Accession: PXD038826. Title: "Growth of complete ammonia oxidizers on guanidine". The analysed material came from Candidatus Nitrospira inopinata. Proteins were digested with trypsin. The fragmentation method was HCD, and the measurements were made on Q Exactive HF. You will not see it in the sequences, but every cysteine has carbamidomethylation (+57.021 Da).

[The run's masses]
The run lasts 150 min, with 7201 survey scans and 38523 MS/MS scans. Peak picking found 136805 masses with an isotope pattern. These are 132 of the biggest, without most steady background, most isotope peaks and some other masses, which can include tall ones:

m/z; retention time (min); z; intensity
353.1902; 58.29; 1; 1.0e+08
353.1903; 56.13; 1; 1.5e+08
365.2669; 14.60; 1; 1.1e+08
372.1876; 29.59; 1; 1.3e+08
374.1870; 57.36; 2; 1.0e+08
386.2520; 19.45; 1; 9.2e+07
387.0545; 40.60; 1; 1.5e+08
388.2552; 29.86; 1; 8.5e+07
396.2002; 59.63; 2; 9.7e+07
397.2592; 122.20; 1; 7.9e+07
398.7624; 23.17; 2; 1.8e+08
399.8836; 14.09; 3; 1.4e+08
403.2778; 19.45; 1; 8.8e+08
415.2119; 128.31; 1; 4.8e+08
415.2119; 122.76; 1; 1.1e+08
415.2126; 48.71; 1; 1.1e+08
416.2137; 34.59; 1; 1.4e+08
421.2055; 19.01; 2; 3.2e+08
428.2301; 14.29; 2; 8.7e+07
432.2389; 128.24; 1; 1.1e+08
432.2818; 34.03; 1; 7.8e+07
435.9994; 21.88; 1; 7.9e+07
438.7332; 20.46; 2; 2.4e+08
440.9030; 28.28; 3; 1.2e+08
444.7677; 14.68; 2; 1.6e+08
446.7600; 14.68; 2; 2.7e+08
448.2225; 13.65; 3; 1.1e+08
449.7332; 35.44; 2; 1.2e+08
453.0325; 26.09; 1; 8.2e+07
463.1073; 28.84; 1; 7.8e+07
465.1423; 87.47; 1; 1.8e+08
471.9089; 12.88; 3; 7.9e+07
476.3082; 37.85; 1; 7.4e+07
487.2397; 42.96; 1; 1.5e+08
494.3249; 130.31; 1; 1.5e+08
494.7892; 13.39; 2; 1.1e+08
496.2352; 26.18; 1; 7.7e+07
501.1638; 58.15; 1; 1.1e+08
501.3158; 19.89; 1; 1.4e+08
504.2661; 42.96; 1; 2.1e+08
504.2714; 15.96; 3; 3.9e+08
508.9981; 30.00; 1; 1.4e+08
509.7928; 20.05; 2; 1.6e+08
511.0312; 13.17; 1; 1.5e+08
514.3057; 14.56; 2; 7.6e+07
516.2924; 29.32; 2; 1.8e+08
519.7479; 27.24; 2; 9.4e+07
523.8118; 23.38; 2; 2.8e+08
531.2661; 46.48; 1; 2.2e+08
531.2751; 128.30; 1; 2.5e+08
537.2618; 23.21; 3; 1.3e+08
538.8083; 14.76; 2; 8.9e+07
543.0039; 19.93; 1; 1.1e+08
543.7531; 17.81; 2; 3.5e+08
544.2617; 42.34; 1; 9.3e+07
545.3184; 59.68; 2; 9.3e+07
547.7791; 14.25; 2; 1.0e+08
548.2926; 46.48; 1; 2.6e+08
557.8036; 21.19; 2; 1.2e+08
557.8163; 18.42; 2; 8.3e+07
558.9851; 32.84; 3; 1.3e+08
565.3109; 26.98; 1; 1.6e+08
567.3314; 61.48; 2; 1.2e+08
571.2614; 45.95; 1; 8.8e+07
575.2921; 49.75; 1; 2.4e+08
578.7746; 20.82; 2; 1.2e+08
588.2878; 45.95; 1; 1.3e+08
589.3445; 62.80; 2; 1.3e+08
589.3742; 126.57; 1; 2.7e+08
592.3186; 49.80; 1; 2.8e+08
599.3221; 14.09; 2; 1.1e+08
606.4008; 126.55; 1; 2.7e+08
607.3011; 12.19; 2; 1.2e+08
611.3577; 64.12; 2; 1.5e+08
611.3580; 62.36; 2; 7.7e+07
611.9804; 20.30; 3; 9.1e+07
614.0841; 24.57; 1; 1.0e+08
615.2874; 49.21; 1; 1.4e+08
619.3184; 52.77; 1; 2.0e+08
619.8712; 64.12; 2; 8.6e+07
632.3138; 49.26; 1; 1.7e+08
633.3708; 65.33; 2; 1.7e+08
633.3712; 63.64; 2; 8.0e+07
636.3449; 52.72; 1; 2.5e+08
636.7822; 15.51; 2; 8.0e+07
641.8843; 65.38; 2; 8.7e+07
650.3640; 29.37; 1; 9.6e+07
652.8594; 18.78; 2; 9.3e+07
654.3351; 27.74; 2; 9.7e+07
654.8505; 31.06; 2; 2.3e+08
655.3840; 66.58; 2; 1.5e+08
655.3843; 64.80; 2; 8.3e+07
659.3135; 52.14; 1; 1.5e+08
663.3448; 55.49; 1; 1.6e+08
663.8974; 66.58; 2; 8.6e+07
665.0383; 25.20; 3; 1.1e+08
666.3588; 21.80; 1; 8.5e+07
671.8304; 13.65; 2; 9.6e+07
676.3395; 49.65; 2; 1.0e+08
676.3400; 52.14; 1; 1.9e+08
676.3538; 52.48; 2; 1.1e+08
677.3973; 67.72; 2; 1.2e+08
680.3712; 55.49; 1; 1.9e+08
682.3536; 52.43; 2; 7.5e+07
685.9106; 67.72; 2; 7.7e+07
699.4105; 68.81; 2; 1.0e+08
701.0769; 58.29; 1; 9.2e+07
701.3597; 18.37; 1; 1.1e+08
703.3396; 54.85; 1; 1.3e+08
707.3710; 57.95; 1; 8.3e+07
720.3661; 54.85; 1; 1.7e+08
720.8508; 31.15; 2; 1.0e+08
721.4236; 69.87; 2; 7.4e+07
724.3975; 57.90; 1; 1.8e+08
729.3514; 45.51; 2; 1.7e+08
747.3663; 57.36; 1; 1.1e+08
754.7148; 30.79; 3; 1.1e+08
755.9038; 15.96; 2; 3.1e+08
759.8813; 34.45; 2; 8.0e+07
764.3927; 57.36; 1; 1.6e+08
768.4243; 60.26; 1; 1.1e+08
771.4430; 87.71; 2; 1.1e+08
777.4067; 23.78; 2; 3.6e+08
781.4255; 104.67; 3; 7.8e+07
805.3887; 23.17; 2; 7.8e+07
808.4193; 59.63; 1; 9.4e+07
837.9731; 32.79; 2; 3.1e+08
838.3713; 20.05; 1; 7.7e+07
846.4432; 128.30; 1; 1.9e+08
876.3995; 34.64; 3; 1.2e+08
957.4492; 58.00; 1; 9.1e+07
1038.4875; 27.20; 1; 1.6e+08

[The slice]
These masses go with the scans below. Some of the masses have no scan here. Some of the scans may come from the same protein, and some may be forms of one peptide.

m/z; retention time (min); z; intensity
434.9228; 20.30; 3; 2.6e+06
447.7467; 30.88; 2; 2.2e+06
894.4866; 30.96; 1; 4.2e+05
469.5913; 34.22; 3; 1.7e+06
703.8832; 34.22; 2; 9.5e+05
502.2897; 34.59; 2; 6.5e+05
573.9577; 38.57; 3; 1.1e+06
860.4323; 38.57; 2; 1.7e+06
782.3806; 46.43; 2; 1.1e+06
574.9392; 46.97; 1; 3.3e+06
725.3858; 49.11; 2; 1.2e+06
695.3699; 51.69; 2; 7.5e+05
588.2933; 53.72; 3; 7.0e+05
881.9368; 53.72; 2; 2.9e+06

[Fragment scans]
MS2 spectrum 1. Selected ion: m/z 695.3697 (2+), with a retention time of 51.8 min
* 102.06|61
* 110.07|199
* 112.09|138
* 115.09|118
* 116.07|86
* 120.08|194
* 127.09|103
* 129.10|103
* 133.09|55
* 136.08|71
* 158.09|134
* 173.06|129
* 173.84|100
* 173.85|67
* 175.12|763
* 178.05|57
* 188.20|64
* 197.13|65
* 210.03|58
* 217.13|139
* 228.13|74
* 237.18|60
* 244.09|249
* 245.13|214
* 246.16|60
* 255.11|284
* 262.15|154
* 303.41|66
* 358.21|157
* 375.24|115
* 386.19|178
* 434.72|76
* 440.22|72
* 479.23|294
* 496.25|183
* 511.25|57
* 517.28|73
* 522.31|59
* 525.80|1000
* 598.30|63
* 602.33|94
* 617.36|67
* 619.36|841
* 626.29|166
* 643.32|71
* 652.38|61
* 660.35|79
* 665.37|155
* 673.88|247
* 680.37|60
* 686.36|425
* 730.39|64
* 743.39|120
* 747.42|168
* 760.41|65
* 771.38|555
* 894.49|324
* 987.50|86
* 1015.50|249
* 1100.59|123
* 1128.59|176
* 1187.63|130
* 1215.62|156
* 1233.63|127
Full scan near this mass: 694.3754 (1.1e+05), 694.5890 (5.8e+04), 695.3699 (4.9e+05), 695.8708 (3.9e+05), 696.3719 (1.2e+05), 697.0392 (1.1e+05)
Annotated peaks:
ion	m/z
y(1)	175.12
y(2)	262.15
y(3)	375.24
y(4)	522.31
y(5)	619.36
y(6)	747.42
y(7)	894.49
y(8)++	525.80
b(4)	496.25
b(5)	643.32
b(6)	771.38
b(6)++	386.19
b(7)++	434.72
b(8)	1015.50
b(9)	1128.59
b(10)	1215.62
y(1)-NH3	158.09
y(2)-NH3	245.13
y(3)-NH3	358.21
y(5)-NH3	602.33
y(6)-NH3	730.39
y(8)-NH3++	517.28
b(4)-NH3	479.23
b(5)-NH3	626.29
a(2)	197.13
a(6)	743.39
a(8)	987.50
a(9)	1100.59
a(10)	1187.63
parent-H2O++	686.36
immonium R-NH3	112.09
immonium F	120.08
Possible sequences:
  [Gln->pyro-Glu]-QLDRFQPFLSR - confident, 99%
Protein: CBS domain-containing protein (NITINOP_1780, A0A0S4KQN3, Candidatus Nitrospira)

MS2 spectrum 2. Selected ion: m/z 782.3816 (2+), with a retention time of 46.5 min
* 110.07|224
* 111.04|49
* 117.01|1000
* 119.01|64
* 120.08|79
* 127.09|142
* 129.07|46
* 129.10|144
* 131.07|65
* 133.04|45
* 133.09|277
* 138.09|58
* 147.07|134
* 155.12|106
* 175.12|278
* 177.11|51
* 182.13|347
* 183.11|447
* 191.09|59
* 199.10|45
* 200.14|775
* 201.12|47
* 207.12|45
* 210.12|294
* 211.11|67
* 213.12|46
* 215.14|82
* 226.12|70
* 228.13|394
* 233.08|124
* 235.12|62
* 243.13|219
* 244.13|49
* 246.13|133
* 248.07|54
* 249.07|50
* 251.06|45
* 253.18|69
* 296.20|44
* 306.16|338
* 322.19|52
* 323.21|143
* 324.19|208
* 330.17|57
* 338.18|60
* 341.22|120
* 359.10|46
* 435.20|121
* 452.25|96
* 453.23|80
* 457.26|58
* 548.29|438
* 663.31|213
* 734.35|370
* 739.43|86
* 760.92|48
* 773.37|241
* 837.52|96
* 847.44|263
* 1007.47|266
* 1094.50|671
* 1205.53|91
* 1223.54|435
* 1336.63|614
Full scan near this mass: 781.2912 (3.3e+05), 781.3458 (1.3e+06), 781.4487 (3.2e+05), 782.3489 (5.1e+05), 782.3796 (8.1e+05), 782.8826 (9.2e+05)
Annotated peaks:
ion	m/z
y(1)	175.12
y(2)	306.16
y(3)	435.20
y(4)	548.29
y(5)	663.31
y(6)	734.35
y(7)	847.44
y(8)	1007.47
y(9)	1094.50
y(10)	1223.54
y(11)	1336.63
b(2)	228.13
b(3)	341.22
y(10)-H2O	1205.53
b(2)-H2O	210.12
b(2)-NH3	211.11
b(3)-H2O	323.21
b(3)-NH3	324.19
b(4)-H2O	452.25
b(4)-NH3	453.23
a(2)	200.14
parent-H2O++	773.37
int(LE-CO)	215.14
int(LE)	243.13
int(SC)	248.07
int(LES)	330.17
immonium C(cam)	133.04
Possible sequences:
  QVLESCLADLEMR - confident, 99%
Protein: CBS domain-containing protein (NITINOP_1780, A0A0S4KQN3, Candidatus Nitrospira)

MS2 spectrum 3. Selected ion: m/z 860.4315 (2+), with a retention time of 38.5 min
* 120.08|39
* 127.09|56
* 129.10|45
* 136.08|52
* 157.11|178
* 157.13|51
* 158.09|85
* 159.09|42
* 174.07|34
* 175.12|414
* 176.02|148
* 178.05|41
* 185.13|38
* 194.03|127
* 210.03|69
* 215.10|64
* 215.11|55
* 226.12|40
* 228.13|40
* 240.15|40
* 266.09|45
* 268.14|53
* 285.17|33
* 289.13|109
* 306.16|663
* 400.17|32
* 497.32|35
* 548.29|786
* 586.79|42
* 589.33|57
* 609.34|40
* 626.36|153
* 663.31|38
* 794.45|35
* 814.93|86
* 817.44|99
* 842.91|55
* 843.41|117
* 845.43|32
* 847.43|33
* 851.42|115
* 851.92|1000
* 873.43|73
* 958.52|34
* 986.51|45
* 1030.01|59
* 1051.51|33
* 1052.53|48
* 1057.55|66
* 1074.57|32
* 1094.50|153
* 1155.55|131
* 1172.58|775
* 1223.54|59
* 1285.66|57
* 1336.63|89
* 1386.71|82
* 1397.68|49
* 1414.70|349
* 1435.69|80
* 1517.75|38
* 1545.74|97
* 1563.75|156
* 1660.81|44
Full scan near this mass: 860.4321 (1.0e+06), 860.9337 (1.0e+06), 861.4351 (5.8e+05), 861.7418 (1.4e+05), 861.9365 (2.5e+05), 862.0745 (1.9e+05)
Compared with scan 2, the neutral mass is about 156.10 Da heavier. Shared peaks include scan 2's y(1), y(2), y(4), y(5), y(7), y(9), y(10) and y(11). Moved by the same mass: that scan's b(3) to 497.32 (b(4) here).
Annotated peaks:
ion	m/z
y(1)	175.12
y(2)	306.16
y(4)	548.29
y(5)	663.31
y(7)	847.43
y(9)	1094.50
y(10)	1223.54
y(11)	1336.63
y(12)	1435.69
y(13)	1563.75
b(2)	285.17
b(4)	497.32
b(5)	626.36
b(7)	873.43
b(8)	986.51
b(9)	1057.55
b(10)	1172.58
b(10)++	586.79
b(11)	1285.66
b(12)	1414.70
b(13)	1545.74
y(1)-H2O	157.11
y(1)-NH3	158.09
y(2)-NH3	289.13
b(2)-NH3	268.14
b(5)-NH3	609.34
b(10)-NH3	1155.55
b(12)-NH3	1397.68
a(7)	845.43
a(8)	958.52
a(12)	1386.71
a(13)	1517.75
parent-H2O++	851.42
parent-NH3++	851.92
int(LA-CO)	157.13
int(LA)	185.13
int(QV)	228.13
Possible sequences:
  RQVLESCLADLEMR - confident, 99%
Protein: CBS domain-containing protein (NITINOP_1780, A0A0S4KQN3, Candidatus Nitrospira)

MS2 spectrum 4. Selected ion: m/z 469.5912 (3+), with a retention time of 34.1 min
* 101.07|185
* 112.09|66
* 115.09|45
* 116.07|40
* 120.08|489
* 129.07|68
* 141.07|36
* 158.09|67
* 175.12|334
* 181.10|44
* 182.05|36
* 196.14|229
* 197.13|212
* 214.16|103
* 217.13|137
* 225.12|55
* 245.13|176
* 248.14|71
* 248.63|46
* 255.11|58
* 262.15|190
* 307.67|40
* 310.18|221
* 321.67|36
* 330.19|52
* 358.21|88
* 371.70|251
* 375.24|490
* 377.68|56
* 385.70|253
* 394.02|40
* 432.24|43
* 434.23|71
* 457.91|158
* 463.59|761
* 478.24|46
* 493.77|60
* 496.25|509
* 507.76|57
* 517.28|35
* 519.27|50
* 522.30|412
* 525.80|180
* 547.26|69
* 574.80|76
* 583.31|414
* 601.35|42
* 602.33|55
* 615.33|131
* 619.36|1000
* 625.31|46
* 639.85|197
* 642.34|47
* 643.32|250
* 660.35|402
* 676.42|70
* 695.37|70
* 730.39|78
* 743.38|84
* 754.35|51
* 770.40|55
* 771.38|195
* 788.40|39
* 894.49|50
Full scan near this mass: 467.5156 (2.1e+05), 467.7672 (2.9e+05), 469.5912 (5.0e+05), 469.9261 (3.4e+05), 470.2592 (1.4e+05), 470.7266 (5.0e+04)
Compared with scan 1, the neutral mass is about 17.03 Da heavier. Recurring here: scan 1's y(1), y(2), y(3), y(4), y(5), y(7) and y(8)++. Shifted by that mass: that scan's b(5) to 660.35, b(6) to 788.40.
Annotated peaks:
ion	m/z
y(1)	175.12
y(2)	262.15
y(3)	375.24
y(4)	522.30
y(5)	619.36
y(5)++	310.18
y(7)	894.49
y(8)++	525.80
y(9)++	583.31
y(10)++	639.85
b(5)	660.35
b(6)	788.40
y(1)-NH3	158.09
y(2)-NH3	245.13
y(3)-NH3	358.21
y(5)-H2O	601.35
y(5)-NH3	602.33
y(6)-NH3	730.39
y(8)-NH3++	517.28
y(9)-NH3++	574.80
b(2)-NH3	225.12
b(4)-NH3	496.25
b(4)-H2O++	248.14
b(4)-NH3++	248.63
b(5)-H2O	642.34
b(5)-NH3	643.32
b(5)-H2O++	321.67
b(6)-H2O	770.40
b(6)-NH3	771.38
b(6)-H2O++	385.70
b(7)-H2O++	434.23
b(8)-H2O++	507.76
a(1)	101.07
a(2)	214.16
parent-H2O+++	463.59
int(RFQ)	432.24
int(DRFQ)	547.26
immonium R-NH3	112.09
immonium F	120.08
Possible sequences:
  QLDRFQPFLSR - confident, 99%
Protein: CBS domain-containing protein (NITINOP_1780, A0A0S4KQN3, Candidatus Nitrospira)

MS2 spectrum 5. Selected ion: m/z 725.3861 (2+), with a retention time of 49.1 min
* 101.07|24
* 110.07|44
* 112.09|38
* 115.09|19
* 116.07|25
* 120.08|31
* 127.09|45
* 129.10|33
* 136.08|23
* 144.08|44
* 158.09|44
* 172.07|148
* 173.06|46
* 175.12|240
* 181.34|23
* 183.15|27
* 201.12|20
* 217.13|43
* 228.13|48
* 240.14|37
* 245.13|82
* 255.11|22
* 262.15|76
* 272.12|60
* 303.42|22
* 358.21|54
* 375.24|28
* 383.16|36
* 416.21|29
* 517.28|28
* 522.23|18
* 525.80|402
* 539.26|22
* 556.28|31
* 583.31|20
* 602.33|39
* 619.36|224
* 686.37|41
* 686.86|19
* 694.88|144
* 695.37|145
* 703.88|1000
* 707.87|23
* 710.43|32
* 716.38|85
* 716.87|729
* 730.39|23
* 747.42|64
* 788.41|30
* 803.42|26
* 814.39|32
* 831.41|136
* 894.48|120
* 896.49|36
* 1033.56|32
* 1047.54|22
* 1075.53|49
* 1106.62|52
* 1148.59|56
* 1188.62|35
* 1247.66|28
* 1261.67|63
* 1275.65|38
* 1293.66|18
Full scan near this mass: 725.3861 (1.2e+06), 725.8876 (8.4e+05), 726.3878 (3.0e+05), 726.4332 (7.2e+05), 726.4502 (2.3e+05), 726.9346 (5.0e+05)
Relative to scan 4, this peptide measures about 43.01 Da heavier. Shared peaks include scan 4's y(1), y(2), y(3), y(5), y(7), y(8)++ and y(9)++. Moved by the same mass: that scan's b(6) to 831.41.
Annotated peaks:
ion	m/z
y(1)	175.12
y(2)	262.15
y(3)	375.24
y(5)	619.36
y(6)	747.42
y(7)	894.48
y(8)++	525.80
y(9)++	583.31
b(1)	172.07
b(4)	556.28
b(6)	831.41
b(6)++	416.21
b(8)	1075.53
b(9)	1188.62
b(10)	1275.65
y(1)-NH3	158.09
y(2)-NH3	245.13
y(3)-NH3	358.21
y(5)-NH3	602.33
y(6)-NH3	730.39
y(8)-NH3	1033.56
y(8)-NH3++	517.28
y(9)-NH3	1148.59
y(10)-NH3	1261.67
b(3)-NH3	383.16
b(4)-NH3	539.26
b(6)-NH3	814.39
a(1)	144.08
a(6)	803.42
a(8)	1047.54
a(10)	1247.66
parent-H2O++	716.38
parent-NH3++	716.87
int(LS)	201.12
immonium Q	101.07
immonium R-NH3	112.09
immonium F	120.08
Possible sequences:
  [Carbamyl]-QLDRFQPFLSR - fairly confident, 85%
  something else - doubtful, 15%
Protein: CBS domain-containing protein (NITINOP_1780, A0A0S4KQN3, Candidatus Nitrospira)

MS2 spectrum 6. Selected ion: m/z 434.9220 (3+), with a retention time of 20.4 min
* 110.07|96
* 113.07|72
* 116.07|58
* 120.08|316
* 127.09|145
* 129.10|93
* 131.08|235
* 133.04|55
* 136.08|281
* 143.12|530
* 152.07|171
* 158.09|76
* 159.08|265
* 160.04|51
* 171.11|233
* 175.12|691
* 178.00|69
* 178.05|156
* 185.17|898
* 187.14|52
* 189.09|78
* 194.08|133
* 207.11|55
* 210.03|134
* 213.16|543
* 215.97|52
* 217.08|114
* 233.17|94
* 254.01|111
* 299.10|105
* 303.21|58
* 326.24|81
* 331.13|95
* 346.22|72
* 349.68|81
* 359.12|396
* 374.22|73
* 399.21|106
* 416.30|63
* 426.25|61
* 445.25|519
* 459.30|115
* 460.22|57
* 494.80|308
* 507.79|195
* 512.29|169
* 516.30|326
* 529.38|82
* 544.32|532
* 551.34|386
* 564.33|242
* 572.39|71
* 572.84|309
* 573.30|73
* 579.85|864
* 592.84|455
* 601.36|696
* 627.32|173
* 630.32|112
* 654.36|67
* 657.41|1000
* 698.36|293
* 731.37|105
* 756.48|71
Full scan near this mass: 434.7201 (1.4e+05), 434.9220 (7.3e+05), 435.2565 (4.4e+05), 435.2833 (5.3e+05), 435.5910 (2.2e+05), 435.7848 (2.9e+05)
Annotated peaks:
ion	m/z
y(1)	175.12
y(2)	346.22
y(3)	459.30
y(4)	572.39
y(8)++	516.30
y(9)++	572.84
y(10)++	601.36
b(2)	159.08
b(7)	731.37
y(1)-NH3	158.09
y(8)-NH3++	507.79
y(9)-NH3++	564.33
y(10)-NH3++	592.84
a(2)	131.08
int(TRSD)	460.22
Possible sequences:
  TGLTRSDILK[Carbamyl]R - leaning, 80%
  something else - doubtful, 20%
Protein: CBS domain-containing protein (NITINOP_1780, A0A0S4KQN3, Candidatus Nitrospira), if the peptide is right

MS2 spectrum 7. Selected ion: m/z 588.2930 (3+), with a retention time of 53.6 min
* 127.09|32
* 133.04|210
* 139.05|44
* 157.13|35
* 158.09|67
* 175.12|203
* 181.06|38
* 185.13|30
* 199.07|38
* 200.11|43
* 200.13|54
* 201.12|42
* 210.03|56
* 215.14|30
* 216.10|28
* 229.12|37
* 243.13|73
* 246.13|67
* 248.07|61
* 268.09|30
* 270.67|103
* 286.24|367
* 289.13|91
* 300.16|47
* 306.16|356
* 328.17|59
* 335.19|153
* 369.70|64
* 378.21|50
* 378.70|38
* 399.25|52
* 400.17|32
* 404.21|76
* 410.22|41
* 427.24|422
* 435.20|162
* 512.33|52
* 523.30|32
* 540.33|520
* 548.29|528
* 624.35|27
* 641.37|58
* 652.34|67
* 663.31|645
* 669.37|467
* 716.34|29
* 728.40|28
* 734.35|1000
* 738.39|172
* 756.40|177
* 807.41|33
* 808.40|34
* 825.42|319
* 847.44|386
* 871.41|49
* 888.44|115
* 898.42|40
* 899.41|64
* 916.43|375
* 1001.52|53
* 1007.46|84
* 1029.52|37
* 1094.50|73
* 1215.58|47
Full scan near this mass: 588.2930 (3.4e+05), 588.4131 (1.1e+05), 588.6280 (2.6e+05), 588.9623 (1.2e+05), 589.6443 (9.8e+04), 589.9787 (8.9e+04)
Compared with scan 3, this peptide measures about 43.01 Da heavier. Recurring here: scan 3's y(1), y(2), y(4), y(5), y(7) and y(9). Moved by the same mass: scan 3's b(2) to 328.17, b(4) to 540.33, b(5) to 669.37, b(7) to 916.43, b(8) to 1029.52.
Annotated peaks:
ion	m/z
y(1)	175.12
y(2)	306.16
y(3)	435.20
y(4)	548.29
y(5)	663.31
y(6)	734.35
y(7)	847.44
y(8)	1007.46
y(9)	1094.50
b(1)	200.11
b(2)	328.17
b(3)	427.24
b(4)	540.33
b(4)++	270.67
b(5)	669.37
b(5)++	335.19
b(6)	756.40
b(6)++	378.70
b(7)	916.43
b(8)	1029.52
b(10)	1215.58
y(1)-NH3	158.09
y(2)-NH3	289.13
y(6)-H2O	716.34
b(3)-NH3	410.22
b(4)-NH3	523.30
b(5)-NH3	652.34
b(6)-H2O	738.39
b(6)-H2O++	369.70
b(7)-H2O	898.42
b(7)-NH3	899.41
a(3)	399.25
a(4)	512.33
a(5)	641.37
a(6)	728.40
a(7)	888.44
a(8)	1001.52
int(LA-CO)	157.13
int(LA)	185.13
int(DL-CO)	201.12
int(LE-CO)	215.14
int(DL)	229.12
int(LE)	243.13
int(SC)	248.07
int(LAD)	300.16
immonium C(cam)	133.04
Possible sequences:
  [Carbamyl]-RQVLESCLADLEMR - fairly confident, 90%
Protein: CBS domain-containing protein (NITINOP_1780, A0A0S4KQN3, Candidatus Nitrospira)

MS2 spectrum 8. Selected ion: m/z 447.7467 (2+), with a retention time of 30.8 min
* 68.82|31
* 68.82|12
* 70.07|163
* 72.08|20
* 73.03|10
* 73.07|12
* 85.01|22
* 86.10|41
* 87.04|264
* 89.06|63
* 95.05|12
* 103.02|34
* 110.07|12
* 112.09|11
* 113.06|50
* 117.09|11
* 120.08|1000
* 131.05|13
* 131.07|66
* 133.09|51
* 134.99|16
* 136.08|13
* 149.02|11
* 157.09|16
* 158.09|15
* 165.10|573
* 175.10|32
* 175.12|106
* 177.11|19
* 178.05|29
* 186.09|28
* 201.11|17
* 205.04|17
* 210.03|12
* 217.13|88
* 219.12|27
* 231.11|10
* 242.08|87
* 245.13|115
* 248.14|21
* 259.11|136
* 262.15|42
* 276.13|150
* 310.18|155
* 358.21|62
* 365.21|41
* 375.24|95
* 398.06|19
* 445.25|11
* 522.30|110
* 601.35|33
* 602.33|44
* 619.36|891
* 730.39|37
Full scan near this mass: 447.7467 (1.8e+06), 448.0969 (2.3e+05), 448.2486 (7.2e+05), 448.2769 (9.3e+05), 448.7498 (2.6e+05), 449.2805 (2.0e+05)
Relative to scan 4, the neutral mass is about 512.27 Da lighter. Recurring here: that scan's y(1), y(2), y(3), y(4), y(5) and y(5)++. Moved by the same mass: that scan's b(6) to 276.13 (b(2) here).
Annotated peaks:
ion	m/z
y(1)	175.12
y(2)	262.15
y(3)	375.24
y(4)	522.30
y(5)	619.36
y(5)++	310.18
b(2)	276.13
y(1)-NH3	158.09
y(3)-NH3	358.21
y(5)-H2O	601.35
y(5)-NH3	602.33
y(6)-NH3	730.39
y(6)-H2O++	365.21
b(2)-NH3	259.11
a(2)	248.14
int(PF-CO)	217.13
int(PF)	245.13
int(PFLS)	445.25
immonium P	70.07
immonium L/I	86.10
immonium R-NH3	112.09
immonium F	120.08
Possible sequences:
  FQPFLSR - confident, 99%
Protein: CBS domain-containing protein (NITINOP_1780, A0A0S4KQN3, Candidatus Nitrospira)

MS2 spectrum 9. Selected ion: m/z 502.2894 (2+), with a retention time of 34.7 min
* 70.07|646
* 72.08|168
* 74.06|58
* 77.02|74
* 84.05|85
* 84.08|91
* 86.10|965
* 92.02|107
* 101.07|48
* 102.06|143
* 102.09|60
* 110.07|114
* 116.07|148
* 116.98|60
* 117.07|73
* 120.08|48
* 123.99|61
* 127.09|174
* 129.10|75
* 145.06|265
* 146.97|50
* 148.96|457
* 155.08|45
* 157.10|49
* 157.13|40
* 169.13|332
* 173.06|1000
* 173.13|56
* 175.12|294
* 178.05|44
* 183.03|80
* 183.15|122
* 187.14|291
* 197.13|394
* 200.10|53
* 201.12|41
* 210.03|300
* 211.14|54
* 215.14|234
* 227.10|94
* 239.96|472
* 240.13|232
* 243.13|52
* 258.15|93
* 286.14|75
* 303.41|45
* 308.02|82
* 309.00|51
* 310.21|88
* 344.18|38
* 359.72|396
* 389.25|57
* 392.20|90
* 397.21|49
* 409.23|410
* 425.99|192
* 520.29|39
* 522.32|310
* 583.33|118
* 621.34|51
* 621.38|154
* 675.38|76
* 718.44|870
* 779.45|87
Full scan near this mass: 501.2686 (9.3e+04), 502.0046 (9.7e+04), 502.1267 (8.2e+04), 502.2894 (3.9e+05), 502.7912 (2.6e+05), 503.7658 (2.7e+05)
Annotated peaks:
ion	m/z
y(1)	175.12
y(3)	409.23
y(4)	522.32
y(5)	621.38
y(6)	718.44
y(6)++	359.72
b(1)	173.06
b(2)	286.14
y(3)-NH3	392.20
a(1)	145.06
a(2)	258.15
int(PV-CO)	169.13
int(IP-CO)	183.15
int(PV)	197.13
int(IP)	211.14
int(IPV)	310.21
immonium P	70.07
immonium V	72.08
immonium E-H2O	84.05
immonium L/I	86.10
immonium E	102.06
immonium H	110.07
Possible sequences:
  [Carbamyl]-EIPVLPHR - fairly confident, 90%
Protein: 4-hydroxy-3-methylbut-2-en-1-yl diphosphate synthase (flavodoxin) (ispG, A0A0S4KTB2, Candidatus Nitrospira)

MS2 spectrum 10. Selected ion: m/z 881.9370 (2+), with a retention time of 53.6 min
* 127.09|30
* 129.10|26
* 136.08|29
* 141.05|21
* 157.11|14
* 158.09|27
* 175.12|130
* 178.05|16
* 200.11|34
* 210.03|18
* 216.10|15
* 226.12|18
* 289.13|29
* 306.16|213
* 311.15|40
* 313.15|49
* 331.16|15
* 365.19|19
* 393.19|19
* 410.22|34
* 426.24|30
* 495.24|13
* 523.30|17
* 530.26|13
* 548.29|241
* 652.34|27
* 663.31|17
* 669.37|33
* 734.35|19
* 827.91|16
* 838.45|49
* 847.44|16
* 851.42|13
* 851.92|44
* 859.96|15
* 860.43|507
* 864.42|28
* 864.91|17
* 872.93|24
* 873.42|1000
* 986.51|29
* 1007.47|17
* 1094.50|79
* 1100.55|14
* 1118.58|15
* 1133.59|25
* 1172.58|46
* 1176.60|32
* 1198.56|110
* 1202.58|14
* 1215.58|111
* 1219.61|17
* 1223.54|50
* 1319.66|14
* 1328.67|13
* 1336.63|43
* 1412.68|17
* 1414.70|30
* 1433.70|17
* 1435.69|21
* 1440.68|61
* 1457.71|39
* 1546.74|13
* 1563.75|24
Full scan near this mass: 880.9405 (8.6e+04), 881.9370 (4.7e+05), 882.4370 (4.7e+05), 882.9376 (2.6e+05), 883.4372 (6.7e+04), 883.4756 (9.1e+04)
The same neutral mass as scan 7, at another charge and at about the same time. Shared peaks include scan 7's y(1), y(2), y(4), y(5), y(6), y(7), y(8) and y(9).
Annotated peaks:
ion	m/z
y(1)	175.12
y(2)	306.16
y(4)	548.29
y(5)	663.31
y(6)	734.35
y(7)	847.44
y(8)	1007.47
y(9)	1094.50
y(10)	1223.54
y(11)	1336.63
y(12)	1435.69
y(13)	1563.75
b(1)	200.11
b(5)	669.37
b(9)	1100.55
b(10)	1215.58
b(11)	1328.67
b(12)	1457.71
y(1)-H2O	157.11
y(1)-NH3	158.09
y(2)-NH3	289.13
b(2)-NH3	311.15
b(3)-NH3	410.22
b(4)-NH3	523.30
b(5)-NH3	652.34
b(10)-NH3	1198.56
b(12)-NH3	1440.68
parent-H2O++	872.93
parent-NH3++	873.42
Possible sequences:
  [Carbamyl]-RQVLESCLADLEMR - fairly confident, 90%
Protein: CBS domain-containing protein (NITINOP_1780, A0A0S4KQN3, Candidatus Nitrospira)

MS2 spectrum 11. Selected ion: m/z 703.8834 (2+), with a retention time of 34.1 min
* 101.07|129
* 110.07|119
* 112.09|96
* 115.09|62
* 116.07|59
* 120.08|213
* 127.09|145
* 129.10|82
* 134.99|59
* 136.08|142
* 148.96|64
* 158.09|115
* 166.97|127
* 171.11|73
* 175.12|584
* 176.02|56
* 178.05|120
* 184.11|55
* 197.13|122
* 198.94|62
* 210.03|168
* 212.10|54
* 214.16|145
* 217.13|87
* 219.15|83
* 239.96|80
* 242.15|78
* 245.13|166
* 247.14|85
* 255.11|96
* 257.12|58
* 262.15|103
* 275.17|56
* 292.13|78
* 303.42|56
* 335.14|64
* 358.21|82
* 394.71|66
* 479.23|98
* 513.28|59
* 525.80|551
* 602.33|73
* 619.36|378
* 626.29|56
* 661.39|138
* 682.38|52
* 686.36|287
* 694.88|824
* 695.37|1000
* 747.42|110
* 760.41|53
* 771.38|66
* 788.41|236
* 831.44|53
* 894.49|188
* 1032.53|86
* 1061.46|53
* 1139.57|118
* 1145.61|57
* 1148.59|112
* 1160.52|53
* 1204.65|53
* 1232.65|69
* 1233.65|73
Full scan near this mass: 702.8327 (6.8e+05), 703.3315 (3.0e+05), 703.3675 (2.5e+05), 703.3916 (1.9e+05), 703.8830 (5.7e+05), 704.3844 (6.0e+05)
The same neutral mass as scan 4, at another charge and at about the same time. Recurring here: that scan's b(6), y(1), y(2), y(5), y(7) and y(8)++.
Annotated peaks:
ion	m/z
y(1)	175.12
y(2)	262.15
y(5)	619.36
y(6)	747.42
y(7)	894.49
y(8)++	525.80
b(2)	242.15
b(4)	513.28
b(6)	788.41
b(6)++	394.71
b(8)	1032.53
b(9)	1145.61
b(10)	1232.65
y(1)-NH3	158.09
y(2)-NH3	245.13
y(3)-NH3	358.21
y(5)-NH3	602.33
y(9)-NH3	1148.59
b(6)-NH3	771.38
a(1)	101.07
a(2)	214.16
a(6)	760.41
a(10)	1204.65
parent-H2O++	694.88
parent-NH3++	695.37
immonium R-NH3	112.09
immonium F	120.08
b(10) M+1	1233.65
Possible sequences:
  QLDRFQPFLSR - confident, 99%
Protein: CBS domain-containing protein (NITINOP_1780, A0A0S4KQN3, Candidatus Nitrospira)

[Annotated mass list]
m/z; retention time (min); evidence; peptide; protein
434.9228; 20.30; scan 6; TGLTRSDILK[Carbamyl]R (uncertain); CBS domain-containing protein (A0A0S4KQN3), if the peptide is right
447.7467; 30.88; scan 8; FQPFLSR; CBS domain-containing protein (A0A0S4KQN3)
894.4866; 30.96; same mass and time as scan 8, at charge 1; FQPFLSR; CBS domain-containing protein (A0A0S4KQN3)
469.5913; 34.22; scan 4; QLDRFQPFLSR; CBS domain-containing protein (A0A0S4KQN3)
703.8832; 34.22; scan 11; QLDRFQPFLSR; CBS domain-containing protein (A0A0S4KQN3)
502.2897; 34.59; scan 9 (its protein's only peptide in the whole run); [Carbamyl]-EIPVLPHR; ispG (rests on one peptide)
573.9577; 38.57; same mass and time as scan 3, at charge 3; RQVLESCLADLEMR; CBS domain-containing protein (A0A0S4KQN3)
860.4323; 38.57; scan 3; RQVLESCLADLEMR; CBS domain-containing protein (A0A0S4KQN3)
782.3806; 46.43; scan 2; QVLESCLADLEMR; CBS domain-containing protein (A0A0S4KQN3)
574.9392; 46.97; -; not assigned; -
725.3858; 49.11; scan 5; [Carbamyl]-QLDRFQPFLSR; CBS domain-containing protein (A0A0S4KQN3)
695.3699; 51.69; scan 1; [Gln->pyro-Glu]-QLDRFQPFLSR; CBS domain-containing protein (A0A0S4KQN3)
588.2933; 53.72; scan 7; [Carbamyl]-RQVLESCLADLEMR; CBS domain-containing protein (A0A0S4KQN3)
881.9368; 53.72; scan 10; [Carbamyl]-RQVLESCLADLEMR; CBS domain-containing protein (A0A0S4KQN3)

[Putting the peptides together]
- Scans 1, 2, 3, 4, 5, 7, 8, 10 and 11: 4 peptides of CBS domain-containing protein (NITINOP_1780, A0A0S4KQN3, Candidatus Nitrospira). These scans cover residues 25-35 and 99-112 of its 257 residues. Scan 6 may belong here too.